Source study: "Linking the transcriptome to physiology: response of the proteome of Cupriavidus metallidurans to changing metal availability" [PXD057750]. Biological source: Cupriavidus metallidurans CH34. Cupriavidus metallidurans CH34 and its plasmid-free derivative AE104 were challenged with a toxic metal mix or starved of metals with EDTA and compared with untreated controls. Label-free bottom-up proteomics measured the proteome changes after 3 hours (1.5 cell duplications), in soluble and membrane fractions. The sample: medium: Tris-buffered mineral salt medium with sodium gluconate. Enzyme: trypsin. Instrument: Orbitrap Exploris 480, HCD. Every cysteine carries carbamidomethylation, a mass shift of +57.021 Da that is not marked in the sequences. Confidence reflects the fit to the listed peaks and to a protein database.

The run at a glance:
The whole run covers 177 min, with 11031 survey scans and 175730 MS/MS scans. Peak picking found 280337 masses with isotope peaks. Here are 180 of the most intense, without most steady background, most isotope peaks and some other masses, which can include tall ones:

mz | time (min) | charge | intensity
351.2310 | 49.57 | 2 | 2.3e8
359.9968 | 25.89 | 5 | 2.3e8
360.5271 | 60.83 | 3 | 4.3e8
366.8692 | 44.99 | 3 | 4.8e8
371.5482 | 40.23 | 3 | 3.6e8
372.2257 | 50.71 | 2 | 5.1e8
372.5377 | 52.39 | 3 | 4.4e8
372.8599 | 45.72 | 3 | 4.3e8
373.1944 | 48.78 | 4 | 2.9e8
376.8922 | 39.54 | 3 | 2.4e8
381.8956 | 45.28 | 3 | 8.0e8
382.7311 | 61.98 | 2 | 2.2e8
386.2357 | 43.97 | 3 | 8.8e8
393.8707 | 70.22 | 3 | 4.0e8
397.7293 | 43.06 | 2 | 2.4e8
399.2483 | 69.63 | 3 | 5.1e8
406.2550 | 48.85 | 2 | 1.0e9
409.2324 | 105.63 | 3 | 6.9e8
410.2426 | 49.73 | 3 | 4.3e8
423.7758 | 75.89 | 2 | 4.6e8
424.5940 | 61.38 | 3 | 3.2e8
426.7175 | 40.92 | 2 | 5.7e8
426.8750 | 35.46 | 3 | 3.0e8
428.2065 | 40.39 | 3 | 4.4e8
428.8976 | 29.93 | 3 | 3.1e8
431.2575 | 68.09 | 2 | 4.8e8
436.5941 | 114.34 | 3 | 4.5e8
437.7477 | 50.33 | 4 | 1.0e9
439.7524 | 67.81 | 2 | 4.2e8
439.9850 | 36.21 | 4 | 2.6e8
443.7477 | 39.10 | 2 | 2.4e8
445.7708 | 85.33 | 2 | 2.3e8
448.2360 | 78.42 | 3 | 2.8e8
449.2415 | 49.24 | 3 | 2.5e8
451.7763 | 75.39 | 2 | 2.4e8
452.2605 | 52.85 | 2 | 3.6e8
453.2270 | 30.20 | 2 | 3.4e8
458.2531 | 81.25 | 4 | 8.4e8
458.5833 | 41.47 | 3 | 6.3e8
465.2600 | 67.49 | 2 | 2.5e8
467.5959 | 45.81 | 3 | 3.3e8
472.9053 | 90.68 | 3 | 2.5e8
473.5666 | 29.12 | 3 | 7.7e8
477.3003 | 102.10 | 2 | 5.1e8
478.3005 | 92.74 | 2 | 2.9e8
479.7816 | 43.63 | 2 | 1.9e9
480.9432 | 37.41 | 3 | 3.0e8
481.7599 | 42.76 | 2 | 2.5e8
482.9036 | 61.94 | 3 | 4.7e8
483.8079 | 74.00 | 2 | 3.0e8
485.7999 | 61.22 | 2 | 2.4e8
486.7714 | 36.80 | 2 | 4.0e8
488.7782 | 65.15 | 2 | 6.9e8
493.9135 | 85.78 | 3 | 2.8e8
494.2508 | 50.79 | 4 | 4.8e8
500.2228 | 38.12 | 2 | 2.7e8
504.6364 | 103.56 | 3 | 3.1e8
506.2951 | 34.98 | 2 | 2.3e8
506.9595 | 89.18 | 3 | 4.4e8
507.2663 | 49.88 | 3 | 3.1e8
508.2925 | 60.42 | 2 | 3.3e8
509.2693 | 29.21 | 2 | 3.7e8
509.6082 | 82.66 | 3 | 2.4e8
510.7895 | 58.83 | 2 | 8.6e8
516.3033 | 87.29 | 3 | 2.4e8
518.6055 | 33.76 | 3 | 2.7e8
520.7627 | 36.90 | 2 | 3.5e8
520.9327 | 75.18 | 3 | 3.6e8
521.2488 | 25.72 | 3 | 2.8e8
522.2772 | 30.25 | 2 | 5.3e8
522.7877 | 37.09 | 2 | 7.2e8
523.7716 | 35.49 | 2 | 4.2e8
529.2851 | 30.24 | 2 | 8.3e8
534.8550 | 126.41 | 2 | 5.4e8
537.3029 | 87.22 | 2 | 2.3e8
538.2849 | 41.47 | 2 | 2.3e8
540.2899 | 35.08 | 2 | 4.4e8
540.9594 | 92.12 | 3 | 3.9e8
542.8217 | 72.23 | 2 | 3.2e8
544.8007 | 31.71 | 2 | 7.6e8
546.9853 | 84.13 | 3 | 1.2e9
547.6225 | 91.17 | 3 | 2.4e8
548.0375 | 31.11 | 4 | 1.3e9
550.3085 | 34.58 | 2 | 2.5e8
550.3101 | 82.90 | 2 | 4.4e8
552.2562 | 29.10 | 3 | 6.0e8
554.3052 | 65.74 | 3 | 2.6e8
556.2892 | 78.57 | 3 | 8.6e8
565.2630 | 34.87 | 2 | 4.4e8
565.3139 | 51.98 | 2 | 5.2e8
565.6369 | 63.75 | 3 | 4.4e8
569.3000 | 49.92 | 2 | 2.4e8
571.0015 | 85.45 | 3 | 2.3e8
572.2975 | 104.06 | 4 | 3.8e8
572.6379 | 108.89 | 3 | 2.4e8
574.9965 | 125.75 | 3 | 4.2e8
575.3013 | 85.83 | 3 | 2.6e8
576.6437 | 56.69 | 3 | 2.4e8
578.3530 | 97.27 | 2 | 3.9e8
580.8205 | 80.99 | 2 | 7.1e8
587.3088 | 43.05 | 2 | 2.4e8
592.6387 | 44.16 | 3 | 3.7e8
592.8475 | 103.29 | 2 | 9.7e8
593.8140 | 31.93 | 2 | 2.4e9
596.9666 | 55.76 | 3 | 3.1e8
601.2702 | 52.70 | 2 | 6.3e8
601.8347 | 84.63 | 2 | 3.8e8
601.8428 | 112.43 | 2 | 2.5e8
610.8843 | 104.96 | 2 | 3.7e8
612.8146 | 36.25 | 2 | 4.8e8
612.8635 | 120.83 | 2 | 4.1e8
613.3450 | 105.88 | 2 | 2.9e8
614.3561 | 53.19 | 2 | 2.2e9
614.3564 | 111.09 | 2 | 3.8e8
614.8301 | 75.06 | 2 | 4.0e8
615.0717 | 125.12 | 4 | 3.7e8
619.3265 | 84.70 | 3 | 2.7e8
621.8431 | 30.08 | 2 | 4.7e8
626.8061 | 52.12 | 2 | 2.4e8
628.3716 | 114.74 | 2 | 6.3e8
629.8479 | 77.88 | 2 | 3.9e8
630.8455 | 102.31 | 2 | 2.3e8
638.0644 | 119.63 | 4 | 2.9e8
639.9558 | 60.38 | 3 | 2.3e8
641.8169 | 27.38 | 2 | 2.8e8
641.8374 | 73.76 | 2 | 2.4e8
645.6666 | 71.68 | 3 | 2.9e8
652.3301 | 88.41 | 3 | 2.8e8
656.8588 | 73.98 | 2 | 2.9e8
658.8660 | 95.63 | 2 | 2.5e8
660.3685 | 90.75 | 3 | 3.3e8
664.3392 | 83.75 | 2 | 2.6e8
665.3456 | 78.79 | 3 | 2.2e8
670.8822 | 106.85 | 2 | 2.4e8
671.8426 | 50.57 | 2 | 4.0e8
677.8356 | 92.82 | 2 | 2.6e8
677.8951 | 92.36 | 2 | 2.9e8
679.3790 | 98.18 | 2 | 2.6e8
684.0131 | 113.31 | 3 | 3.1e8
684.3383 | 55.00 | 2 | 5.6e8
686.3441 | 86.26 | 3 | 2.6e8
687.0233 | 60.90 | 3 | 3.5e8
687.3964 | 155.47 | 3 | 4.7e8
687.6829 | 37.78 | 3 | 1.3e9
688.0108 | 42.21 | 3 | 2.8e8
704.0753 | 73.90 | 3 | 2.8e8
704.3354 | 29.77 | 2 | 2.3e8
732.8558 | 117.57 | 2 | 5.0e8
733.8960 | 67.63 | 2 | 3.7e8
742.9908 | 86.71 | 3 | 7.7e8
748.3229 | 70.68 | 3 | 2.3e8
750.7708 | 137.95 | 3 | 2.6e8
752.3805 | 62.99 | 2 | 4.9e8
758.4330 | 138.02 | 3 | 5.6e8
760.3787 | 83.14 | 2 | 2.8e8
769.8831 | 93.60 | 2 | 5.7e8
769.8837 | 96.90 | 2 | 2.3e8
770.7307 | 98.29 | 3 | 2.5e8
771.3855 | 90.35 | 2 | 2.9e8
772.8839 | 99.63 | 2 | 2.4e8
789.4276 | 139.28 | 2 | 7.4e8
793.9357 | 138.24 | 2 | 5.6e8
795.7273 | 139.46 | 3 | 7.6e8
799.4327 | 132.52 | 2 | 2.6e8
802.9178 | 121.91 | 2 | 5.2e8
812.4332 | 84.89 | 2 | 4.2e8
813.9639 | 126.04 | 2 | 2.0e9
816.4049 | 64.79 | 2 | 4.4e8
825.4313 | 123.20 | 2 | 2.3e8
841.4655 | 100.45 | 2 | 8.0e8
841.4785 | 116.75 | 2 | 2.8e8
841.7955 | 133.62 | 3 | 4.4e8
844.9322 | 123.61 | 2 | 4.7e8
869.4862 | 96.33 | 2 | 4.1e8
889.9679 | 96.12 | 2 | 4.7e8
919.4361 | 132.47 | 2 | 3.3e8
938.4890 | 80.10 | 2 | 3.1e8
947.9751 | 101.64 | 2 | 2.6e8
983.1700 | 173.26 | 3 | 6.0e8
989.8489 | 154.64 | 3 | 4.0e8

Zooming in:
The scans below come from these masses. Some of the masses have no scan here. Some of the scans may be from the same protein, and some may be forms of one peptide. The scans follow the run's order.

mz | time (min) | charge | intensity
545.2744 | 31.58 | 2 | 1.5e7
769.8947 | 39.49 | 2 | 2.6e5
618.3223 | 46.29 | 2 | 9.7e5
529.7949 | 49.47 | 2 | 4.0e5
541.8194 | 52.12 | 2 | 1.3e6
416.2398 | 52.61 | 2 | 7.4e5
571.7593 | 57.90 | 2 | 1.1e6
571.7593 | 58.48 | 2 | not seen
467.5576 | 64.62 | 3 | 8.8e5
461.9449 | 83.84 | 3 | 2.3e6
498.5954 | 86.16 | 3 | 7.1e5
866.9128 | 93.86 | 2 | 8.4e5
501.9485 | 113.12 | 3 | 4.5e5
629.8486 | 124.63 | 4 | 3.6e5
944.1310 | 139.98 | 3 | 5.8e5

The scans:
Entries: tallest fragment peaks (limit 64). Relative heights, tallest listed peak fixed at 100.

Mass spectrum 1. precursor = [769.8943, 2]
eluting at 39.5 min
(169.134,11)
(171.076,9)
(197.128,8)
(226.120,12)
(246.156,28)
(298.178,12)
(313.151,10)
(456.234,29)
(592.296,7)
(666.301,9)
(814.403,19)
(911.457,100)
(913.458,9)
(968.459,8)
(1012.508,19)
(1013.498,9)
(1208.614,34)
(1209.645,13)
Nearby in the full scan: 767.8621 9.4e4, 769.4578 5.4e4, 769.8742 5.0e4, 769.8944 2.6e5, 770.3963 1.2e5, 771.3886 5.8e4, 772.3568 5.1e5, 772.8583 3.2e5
Best candidate: AATSPVTPPASTPDAR
Est. probability: 0.90
Source protein: Uncharacterized protein (Rmet_1084, Q1LPF6)
Annotated peaks:
- y9, 911.46
- y12, 1208.61
- y9(2+), 456.23
- y2, 246.16
- y10, 1012.51
- y8, 814.40
- int. PVT, 298.18
- b3-H2O, 226.12
- int. PV-CO, 169.13
- b4-H2O, 313.15
- int. PV, 197.13

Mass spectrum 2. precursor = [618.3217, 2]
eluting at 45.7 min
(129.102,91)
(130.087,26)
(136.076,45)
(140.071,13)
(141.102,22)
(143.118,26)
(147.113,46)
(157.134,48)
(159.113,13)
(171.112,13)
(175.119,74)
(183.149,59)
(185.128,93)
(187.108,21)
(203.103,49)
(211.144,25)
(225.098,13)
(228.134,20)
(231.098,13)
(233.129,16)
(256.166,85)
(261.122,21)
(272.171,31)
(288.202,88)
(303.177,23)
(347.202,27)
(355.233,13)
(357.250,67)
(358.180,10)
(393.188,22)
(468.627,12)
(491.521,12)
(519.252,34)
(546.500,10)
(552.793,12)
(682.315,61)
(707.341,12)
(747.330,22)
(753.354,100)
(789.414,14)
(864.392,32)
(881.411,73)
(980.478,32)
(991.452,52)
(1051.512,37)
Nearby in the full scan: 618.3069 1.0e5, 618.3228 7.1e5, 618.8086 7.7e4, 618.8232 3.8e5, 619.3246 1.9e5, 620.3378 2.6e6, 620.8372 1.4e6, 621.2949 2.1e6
Best candidate: ALAVQAYGDATR
Est. probability: 0.99
Source protein: Uncharacterized protein (Rmet_1084, Q1LPF6)
Annotated peaks:
- y7, 753.35
- b2, 185.13
- b3, 256.17
- y1, 175.12
- y8, 881.41
- y6, 682.32
- a2, 157.13
- imm(Y), 136.08
- y10, 1051.51
- y5, 519.25
- y8-NH3, 864.39
- y9, 980.48
- y3, 347.20
- int. AV-CO, 143.12
- int. VQ, 228.13
- b4, 355.23
- int. AV, 171.11

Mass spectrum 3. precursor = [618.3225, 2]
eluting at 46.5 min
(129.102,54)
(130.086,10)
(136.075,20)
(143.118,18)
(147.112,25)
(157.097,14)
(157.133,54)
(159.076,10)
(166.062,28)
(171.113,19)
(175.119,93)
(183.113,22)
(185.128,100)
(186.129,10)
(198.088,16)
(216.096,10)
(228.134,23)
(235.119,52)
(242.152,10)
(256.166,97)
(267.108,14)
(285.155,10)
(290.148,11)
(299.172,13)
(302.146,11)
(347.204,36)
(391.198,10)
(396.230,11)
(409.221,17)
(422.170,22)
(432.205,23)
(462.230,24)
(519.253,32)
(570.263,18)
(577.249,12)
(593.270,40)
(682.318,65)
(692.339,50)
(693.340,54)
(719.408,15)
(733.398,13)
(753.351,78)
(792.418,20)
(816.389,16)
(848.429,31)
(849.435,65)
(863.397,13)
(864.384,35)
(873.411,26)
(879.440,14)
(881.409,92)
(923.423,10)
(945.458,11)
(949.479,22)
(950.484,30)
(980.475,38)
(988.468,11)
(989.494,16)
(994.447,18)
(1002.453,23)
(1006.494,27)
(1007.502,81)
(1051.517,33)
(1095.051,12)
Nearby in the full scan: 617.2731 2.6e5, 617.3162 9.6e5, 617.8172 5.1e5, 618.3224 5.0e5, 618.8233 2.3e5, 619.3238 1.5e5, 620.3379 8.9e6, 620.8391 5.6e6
The same precursor as scan 2. Recurring here: that scan's y1, y3, y5, y6, y7, y8, y9 and y10.
Best candidate: ALAVQAYGDATR
Est. probability: 0.99
Source protein: Uncharacterized protein (Rmet_1084, Q1LPF6)
Annotated peaks:
- b2, 185.13
- b3, 256.17
- y1, 175.12
- y8, 881.41
- y7, 753.35
- y6, 682.32
- a2, 157.13
- y9, 980.48
- y3, 347.20
- y8-NH3, 864.38
- y10, 1051.52
- y5, 519.25
- y4, 462.23
- int. VQ, 228.13
- y8-H2O(2+), 432.21
- imm(Y), 136.08
- int. AV, 171.11
- int. AV-CO, 143.12
- y8-H2O, 863.40
- int. AVQ, 299.17

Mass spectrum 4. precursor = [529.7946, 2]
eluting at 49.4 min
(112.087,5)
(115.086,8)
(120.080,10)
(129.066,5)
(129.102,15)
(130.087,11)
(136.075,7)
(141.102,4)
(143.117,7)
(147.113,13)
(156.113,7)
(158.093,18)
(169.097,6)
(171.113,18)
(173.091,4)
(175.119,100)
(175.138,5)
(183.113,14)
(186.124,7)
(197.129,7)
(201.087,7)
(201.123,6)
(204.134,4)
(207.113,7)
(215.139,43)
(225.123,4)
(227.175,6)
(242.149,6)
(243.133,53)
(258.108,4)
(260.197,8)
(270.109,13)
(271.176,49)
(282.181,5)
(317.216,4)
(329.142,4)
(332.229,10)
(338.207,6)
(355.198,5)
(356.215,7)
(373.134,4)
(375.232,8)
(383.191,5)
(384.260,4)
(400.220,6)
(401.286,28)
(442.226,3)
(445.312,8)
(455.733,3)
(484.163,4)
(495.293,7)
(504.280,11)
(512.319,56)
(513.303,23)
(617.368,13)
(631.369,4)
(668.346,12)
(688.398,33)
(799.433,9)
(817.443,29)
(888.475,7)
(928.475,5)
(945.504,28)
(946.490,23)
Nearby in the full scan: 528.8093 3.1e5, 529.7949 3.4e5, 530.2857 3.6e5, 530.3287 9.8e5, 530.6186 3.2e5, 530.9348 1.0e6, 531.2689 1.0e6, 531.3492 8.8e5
Best candidate: LGAEAIETVR
Est. probability: 0.99
Source protein: ArmR, DNA-binding response regulator (QseB) (armR, Q1LKR5)
Annotated peaks:
- y1, 175.12
- y6, 688.40
- y7, 817.44
- y9, 945.50
- y1-NH3, 158.09
- b2, 171.11
- y5, 617.37
- y4, 504.28
- y7-H2O, 799.43
- y3, 375.23
- y8, 888.48
- a2, 143.12
- y7-H2O(2+), 400.22
- b3, 242.15
- imm(R-NH3), 112.09
- y9-NH3, 928.48
- int. GAE, 258.11
- b5, 442.23

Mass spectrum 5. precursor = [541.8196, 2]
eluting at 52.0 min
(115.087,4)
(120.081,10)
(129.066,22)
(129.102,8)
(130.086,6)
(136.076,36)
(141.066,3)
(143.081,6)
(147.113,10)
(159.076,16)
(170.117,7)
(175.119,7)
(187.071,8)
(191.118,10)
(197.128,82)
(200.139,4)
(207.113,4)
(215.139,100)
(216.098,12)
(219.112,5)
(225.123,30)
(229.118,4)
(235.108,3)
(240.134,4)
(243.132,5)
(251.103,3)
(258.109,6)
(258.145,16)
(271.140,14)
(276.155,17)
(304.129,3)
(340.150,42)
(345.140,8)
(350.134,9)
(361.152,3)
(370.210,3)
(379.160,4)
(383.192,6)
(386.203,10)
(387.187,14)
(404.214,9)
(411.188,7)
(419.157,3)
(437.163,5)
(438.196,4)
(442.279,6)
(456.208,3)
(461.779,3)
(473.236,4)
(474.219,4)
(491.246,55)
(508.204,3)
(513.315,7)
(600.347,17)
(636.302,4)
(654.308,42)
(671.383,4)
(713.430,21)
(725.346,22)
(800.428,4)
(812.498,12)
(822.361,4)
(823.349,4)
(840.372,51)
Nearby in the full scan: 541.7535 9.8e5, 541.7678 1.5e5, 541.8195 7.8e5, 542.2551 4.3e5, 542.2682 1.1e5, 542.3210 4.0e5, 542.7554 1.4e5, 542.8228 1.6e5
Best candidate: AAQVISAGPLR
Est. probability: 0.90
Source protein: ArmR, DNA-binding response regulator (QseB) (armR, Q1LKR5)
Annotated peaks:
- y7, 713.43
- y6, 600.35
- b3, 271.14
- y8, 812.50
- y1, 175.12
- y5, 513.32
- y4, 442.28
- b2, 143.08
- a2, 115.09
- b4, 370.21
- y9-H2O(2+), 461.78

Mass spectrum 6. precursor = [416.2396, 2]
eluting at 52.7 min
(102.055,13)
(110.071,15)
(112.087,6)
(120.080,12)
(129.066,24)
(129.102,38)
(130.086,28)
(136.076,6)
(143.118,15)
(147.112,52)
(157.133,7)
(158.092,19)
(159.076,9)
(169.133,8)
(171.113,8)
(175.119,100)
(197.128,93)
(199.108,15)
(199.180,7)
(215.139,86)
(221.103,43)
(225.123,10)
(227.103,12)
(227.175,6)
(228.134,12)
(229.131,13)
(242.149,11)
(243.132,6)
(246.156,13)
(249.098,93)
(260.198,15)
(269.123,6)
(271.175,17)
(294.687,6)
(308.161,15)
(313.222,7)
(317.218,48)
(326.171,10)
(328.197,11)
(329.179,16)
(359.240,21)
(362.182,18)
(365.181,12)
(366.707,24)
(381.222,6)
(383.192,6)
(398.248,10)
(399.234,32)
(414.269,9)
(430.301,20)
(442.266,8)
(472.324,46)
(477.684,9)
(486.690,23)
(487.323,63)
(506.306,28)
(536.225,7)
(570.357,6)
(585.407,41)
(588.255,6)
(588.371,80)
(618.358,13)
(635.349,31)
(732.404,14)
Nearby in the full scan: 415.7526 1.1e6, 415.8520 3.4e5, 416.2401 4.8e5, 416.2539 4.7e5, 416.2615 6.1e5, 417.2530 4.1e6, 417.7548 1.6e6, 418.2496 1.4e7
Best candidate: VPEAFLR
Est. probability: 0.45
Source protein: RNA polymerase sigma factor (rpoT, Q1LGL4), if the peptide is right
Annotated peaks:
- y1, 175.12
- b2, 197.13
- y5, 635.35
- y4, 506.31
- y6(2+), 366.71
- y1-NH3, 158.09
- y2-NH3, 271.18
- b3-H2O, 308.16
- y6, 732.40
- imm(E), 102.06
- imm(F), 120.08
- b3, 326.17
- a2, 169.13
- imm(R-NH3), 112.09

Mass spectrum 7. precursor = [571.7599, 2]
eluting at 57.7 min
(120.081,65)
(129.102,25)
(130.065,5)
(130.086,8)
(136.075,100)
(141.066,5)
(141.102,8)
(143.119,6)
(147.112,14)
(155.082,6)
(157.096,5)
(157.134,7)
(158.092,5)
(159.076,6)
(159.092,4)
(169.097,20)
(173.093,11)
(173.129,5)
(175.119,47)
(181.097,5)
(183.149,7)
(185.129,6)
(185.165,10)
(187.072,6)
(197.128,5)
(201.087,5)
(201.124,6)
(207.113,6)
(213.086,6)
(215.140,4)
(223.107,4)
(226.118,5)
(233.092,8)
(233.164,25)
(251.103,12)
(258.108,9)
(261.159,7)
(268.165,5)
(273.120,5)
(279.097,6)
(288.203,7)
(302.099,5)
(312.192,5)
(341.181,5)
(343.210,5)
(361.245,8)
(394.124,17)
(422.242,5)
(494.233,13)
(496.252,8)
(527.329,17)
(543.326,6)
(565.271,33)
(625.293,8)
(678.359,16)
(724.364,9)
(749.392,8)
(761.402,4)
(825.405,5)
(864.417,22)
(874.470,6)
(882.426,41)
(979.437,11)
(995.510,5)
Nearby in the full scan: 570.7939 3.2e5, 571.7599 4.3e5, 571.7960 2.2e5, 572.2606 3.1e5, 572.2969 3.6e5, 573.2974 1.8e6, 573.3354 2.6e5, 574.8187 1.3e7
Best candidate: YDDAIAGFDR
Est. probability: 0.99
Source protein: Uncharacterized protein (Rmet_1084, Q1LPF6)
Annotated peaks:
- imm(Y), 136.08
- imm(F), 120.08
- y1, 175.12
- y5, 565.27
- y8, 864.42
- b3, 394.12
- y6, 678.36
- y4, 494.23
- a2, 251.10
- y9, 979.44
- y7, 749.39
- int. AI-CO, 157.13
- int. DA, 187.07
- int. AI, 185.13
- int. DA-CO, 159.08
- b2, 279.10
- y1-NH3, 158.09
- int. DDA, 302.10
- y2-NH3, 273.12

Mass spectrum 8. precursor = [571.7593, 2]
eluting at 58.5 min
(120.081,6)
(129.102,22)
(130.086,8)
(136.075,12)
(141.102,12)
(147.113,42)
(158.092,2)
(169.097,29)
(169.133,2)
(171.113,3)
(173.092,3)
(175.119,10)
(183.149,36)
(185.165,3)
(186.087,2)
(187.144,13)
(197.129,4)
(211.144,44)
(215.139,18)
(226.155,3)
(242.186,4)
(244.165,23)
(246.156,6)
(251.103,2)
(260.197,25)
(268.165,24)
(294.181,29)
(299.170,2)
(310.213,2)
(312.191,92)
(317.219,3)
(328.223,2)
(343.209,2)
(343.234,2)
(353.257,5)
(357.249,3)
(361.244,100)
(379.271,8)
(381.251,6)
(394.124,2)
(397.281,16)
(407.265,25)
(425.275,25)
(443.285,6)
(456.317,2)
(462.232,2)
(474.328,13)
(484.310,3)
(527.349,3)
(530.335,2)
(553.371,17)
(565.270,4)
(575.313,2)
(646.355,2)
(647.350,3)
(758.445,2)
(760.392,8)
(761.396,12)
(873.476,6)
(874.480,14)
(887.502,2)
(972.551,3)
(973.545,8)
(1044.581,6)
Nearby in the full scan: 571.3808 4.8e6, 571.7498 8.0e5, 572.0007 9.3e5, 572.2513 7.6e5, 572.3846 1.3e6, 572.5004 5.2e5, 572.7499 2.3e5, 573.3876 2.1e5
Same precursor as scan 7. The peaks in common include scan 7's b3, y1 and y5.
Best candidate: YDDAIAGFDR
Est. probability: 0.90
Source protein: Uncharacterized protein (Rmet_1084, Q1LPF6)
Annotated peaks:
- imm(Y), 136.08
- y1, 175.12
- imm(F), 120.08
- y5, 565.27
- b3, 394.12
- y1-NH3, 158.09
- a2, 251.10

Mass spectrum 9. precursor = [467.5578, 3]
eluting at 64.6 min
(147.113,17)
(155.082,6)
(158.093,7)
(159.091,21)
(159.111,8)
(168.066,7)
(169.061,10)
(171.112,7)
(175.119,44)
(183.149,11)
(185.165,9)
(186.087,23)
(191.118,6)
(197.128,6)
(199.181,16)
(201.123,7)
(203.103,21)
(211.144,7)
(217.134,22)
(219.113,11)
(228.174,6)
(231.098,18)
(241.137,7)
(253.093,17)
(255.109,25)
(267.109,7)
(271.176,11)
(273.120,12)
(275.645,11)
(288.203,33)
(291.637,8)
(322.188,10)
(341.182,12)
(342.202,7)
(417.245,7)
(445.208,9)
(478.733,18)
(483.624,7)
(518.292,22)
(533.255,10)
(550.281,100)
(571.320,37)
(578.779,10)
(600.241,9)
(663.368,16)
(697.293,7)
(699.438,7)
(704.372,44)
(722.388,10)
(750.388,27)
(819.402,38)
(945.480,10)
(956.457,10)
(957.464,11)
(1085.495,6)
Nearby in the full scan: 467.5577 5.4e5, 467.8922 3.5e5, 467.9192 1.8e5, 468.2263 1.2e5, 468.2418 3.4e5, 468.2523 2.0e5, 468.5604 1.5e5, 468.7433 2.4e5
Best candidate: unidentified

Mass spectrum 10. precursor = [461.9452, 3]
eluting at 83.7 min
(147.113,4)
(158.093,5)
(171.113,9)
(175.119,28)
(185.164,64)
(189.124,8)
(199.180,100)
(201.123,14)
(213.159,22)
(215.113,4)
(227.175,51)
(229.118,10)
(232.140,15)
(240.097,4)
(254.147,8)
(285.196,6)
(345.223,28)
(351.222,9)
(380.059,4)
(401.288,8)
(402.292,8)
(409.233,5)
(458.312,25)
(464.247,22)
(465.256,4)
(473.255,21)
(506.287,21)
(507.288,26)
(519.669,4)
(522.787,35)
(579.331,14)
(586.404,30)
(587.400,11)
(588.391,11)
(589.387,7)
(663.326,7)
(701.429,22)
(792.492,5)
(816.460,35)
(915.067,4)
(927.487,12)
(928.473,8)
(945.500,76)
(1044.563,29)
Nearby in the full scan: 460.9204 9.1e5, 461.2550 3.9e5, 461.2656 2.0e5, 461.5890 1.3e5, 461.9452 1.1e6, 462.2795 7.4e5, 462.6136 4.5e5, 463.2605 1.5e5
Best candidate: ILLVEDDKLIGR
Est. probability: 0.99
Source protein: ArmR, DNA-binding response regulator (QseB) (armR, Q1LKR5)
Annotated peaks:
- a2, 199.18
- y8, 945.50
- int. LV-CO, 185.16
- b2, 227.18
- y9(2+), 522.79
- y7, 816.46
- y5, 586.40
- y9, 1044.56
- y3, 345.22
- y1, 175.12
- y4, 458.31
- y8-H2O(2+), 464.25
- int. LV, 213.16
- y6, 701.43
- y8(2+), 473.26
- y2, 232.14
- int. VE-CO, 201.12
- y10(2+), 579.33
- y8-H2O, 927.49
- int. VE, 229.12
- y6(2+), 351.22
- int. IG, 171.11
- y8-NH3, 928.47
- y5-NH3(2+), 285.20
- y1-NH3, 158.09
- y2-NH3, 215.11

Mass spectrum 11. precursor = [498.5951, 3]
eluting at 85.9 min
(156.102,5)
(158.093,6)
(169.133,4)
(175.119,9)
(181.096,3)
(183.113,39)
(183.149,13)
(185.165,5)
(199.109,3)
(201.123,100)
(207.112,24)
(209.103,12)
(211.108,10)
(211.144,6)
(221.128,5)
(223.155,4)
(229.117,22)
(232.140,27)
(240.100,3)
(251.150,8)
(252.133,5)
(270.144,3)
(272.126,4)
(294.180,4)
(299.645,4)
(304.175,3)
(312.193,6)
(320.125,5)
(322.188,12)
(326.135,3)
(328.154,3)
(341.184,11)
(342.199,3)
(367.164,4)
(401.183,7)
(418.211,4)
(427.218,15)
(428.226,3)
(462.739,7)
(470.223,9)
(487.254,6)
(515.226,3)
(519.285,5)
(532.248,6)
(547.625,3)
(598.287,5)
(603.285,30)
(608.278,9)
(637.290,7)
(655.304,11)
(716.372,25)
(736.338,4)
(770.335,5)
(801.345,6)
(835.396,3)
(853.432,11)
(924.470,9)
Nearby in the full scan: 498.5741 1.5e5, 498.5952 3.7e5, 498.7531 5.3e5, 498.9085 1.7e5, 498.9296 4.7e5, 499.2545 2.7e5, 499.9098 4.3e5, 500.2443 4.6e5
Best candidate: EVDLLAHLANADGR
Est. probability: 0.99
Source protein: ArmR, DNA-binding response regulator (QseB) (armR, Q1LKR5)
Annotated peaks:
- a2, 201.12
- y6, 603.29
- y2, 232.14
- y7, 716.37
- b2, 229.12
- y8(2+), 427.22
- int. LAH, 322.19
- int. AH, 209.10
- y8, 853.43
- b2-H2O, 211.11
- y9, 924.47
- y1, 175.12
- int. HL, 251.15
- y9(2+), 462.74
- y4-NH3, 401.18
- y5, 532.25
- y1-NH3, 158.09
- y10(2+), 519.29
- y4, 418.21
- int. HL-CO, 223.16
- b3-H2O, 326.14
- y5-NH3, 515.23

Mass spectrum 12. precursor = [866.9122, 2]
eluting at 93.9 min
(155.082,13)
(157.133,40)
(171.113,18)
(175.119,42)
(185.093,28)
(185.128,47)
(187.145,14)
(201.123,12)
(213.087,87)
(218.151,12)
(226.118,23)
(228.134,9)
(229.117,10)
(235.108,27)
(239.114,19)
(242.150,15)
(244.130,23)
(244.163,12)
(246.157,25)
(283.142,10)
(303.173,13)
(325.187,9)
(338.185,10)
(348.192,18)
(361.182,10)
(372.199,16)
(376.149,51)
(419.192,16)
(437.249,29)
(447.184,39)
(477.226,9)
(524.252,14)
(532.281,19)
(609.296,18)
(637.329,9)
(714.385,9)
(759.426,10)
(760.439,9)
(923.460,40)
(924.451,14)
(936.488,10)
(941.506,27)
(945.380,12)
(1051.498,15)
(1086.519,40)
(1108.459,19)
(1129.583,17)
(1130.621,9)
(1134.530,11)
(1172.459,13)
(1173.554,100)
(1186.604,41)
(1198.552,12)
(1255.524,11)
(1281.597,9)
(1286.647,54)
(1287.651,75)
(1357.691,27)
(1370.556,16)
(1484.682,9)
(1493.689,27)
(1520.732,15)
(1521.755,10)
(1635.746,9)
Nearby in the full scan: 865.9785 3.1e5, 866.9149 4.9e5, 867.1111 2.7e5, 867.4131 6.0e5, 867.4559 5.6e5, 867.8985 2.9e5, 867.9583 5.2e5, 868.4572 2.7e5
Best candidate: PDYALSYSNLGDVYR
Est. probability: 0.99
Source protein: Uncharacterized protein (Rmet_1084, Q1LPF6)
Annotated peaks:
- y10, 1173.55
- b2, 213.09
- y11 13C, 1287.65
- y11, 1286.65
- b3, 376.15
- int. AL, 185.13
- y1, 175.12
- y9, 1086.52
- y8, 923.46
- int. AL-CO, 157.13
- b4, 447.18
- y3, 437.25
- a2, 185.09
- y12, 1357.69
- int. YA, 235.11
- int. LG, 171.11
- int. YAL, 348.19
- y5, 609.30
- a4, 419.19
- y13, 1520.73
- int. LS, 201.12
- y2, 338.19
- y14, 1635.75
- int. NL, 228.13

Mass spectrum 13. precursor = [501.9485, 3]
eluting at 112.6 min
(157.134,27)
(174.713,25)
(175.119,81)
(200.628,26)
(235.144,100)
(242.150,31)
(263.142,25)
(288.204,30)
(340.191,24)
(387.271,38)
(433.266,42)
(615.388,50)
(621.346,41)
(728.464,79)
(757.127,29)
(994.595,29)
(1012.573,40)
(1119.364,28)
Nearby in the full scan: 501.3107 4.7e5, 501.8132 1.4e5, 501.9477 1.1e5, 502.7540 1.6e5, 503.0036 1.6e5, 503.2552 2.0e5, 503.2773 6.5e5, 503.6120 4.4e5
Best candidate: VYFGATHLIDVLR
Est. probability: 0.99
Source protein: DNA helicase RecQ (recQ, Q1LI26)
Annotated peaks:
- a2, 235.14
- y1, 175.12
- y6, 728.46
- y5, 615.39
- y7(2+), 433.27
- y11(2+), 621.35
- y3, 387.27
- y2, 288.20
- b2, 263.14

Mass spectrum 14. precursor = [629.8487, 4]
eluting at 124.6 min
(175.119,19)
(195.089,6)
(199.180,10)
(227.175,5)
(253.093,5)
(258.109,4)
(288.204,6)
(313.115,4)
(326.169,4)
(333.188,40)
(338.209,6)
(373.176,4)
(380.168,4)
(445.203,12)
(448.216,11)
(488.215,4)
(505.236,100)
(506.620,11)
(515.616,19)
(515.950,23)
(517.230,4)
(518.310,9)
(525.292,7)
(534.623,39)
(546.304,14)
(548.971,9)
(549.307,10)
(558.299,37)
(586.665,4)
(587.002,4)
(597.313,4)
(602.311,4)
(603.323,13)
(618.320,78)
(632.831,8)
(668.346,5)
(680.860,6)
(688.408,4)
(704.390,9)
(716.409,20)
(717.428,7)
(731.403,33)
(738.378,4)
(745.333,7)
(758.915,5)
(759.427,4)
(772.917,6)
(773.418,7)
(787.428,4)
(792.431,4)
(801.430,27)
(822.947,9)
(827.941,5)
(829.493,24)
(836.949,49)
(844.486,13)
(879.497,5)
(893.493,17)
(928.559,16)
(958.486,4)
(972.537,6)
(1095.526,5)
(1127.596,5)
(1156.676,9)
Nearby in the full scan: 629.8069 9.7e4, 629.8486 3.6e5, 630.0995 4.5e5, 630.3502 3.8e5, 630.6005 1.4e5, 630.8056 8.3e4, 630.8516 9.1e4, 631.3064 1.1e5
Best candidate: (pyro)-QLIAHGLLVIDHGGHGALLLGDSAR
Est. probability: 0.99
Source protein: DNA helicase RecQ (recQ, Q1LI26)
Annotated peaks:
- y5, 505.24
- y6, 618.32
- b17(2+), 836.95
- y3, 333.19
- b16(3+), 534.62
- b17(3+), 558.30
- y7, 731.40
- b16(2+), 801.43
- b8, 829.49
- b15(3+) 13C, 515.95
- b7, 716.41
- y1, 175.12
- b15(3+), 515.62
- b18(2+), 893.49
- b9, 928.56
- b5, 546.30
- b6, 603.32
- y8, 844.49
- y4, 448.22
- int. LI-CO, 199.18
- b11, 1156.68
- a5, 518.31
- b14(2+), 704.39
- b15(2+) 13C, 773.42
- b15(2+), 772.92
- b3, 338.21
- y14(2+), 680.86
- y10, 972.54
- int. HG, 195.09
- int. DH, 253.09
- int. LI, 227.18
- b17-H2O(2+), 827.94
- b23-NH3(2+), 1127.60
- y15(2+), 738.38
- y5-NH3, 488.22
- b16-H2O(2+), 792.43
- a7, 688.41

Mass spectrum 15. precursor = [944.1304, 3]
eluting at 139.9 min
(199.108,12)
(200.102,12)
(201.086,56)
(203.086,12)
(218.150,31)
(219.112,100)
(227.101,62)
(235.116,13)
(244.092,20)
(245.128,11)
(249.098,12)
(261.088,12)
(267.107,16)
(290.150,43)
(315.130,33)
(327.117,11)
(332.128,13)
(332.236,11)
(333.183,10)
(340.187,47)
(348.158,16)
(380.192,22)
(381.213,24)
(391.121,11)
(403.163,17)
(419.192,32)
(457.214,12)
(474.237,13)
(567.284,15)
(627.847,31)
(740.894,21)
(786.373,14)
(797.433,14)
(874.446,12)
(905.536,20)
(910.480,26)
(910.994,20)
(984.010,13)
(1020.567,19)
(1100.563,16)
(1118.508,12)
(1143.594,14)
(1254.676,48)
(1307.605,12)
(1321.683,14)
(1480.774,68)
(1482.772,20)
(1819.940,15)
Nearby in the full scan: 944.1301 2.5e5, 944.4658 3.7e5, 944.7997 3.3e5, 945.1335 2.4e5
Best candidate: AFAEMAQDFPELPEPHN(deam)NLALLYAK
Est. probability: 0.90
Runners-up: AFAEMAQDFPELPEPHNN(deam)LALLYAK (0.10)
The site of the modification is ambiguous.
Source protein: Uncharacterized protein (Rmet_1084, Q1LPF6)
Annotated peaks, assuming the first:
- b2, 219.11
- y13, 1480.77
- int. PE, 227.10
- int. AE, 201.09
- y11, 1254.68
- int. PEL, 340.19
- b3, 290.15
- int. AQD, 315.13
- b4, 419.19
- y11(2+), 627.85
- y2, 218.15
- y16(2+), 910.48
- y3, 381.21
- y13(2+), 740.89
- y8, 905.54
- int. QD, 244.09
- y9, 1020.57
- int. AEMA, 403.16
- y16, 1819.94
- y14(2+), 797.43
- y17(2+), 984.01
- int. AEM, 332.13
- int. PH, 235.12
- int. PE-CO, 199.11
- int. MA, 203.09
- int. AQ, 200.10
- int. EM, 261.09
- int. FP, 245.13

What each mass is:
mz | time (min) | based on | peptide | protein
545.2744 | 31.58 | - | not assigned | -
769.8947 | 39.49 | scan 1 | AATSPVTPPASTPDAR | Uncharacterized protein (Q1LPF6)
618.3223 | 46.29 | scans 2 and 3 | ALAVQAYGDATR | Uncharacterized protein (Q1LPF6)
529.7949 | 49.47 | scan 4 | LGAEAIETVR | armR
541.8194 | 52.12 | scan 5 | AAQVISAGPLR | armR
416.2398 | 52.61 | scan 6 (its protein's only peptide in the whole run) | VPEAFLR (only a guess) | rpoT, if the peptide is right (rests on one peptide)
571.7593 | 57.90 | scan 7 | YDDAIAGFDR | Uncharacterized protein (Q1LPF6)
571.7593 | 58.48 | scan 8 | YDDAIAGFDR | Uncharacterized protein (Q1LPF6)
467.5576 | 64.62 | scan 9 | not assigned | -
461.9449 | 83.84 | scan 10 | ILLVEDDKLIGR | armR
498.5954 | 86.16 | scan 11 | EVDLLAHLANADGR | armR
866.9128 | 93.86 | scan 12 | PDYALSYSNLGDVYR | Uncharacterized protein (Q1LPF6)
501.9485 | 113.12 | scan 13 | VYFGATHLIDVLR | recQ
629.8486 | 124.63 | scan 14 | (pyro)-QLIAHGLLVIDHGGHGALLLGDSAR | recQ
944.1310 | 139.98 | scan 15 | AFAEMAQDFPELPEPHN(deam)NLALLYAK (site uncertain) | Uncharacterized protein (Q1LPF6)

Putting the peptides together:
- Scans 1, 2, 3, 7, 8, 12 and 15: 5 peptides of Uncharacterized protein (Rmet_1084, Q1LPF6). These scans cover residues 85-94, 125-149, 168-194 and 236-251 of its 251 residues.
- Scans 4, 5, 10 and 11: 4 peptides of ArmR, DNA-binding response regulator (QseB) (armR, Q1LKR5). These scans cover residues 3-14, 123-133, 154-167 and 201-210 of its 222 residues.
- Scans 13 and 14: 2 peptides of DNA helicase RecQ (recQ, Q1LI26). These scans cover residues 448-460 and 495-519 of its 630 residues.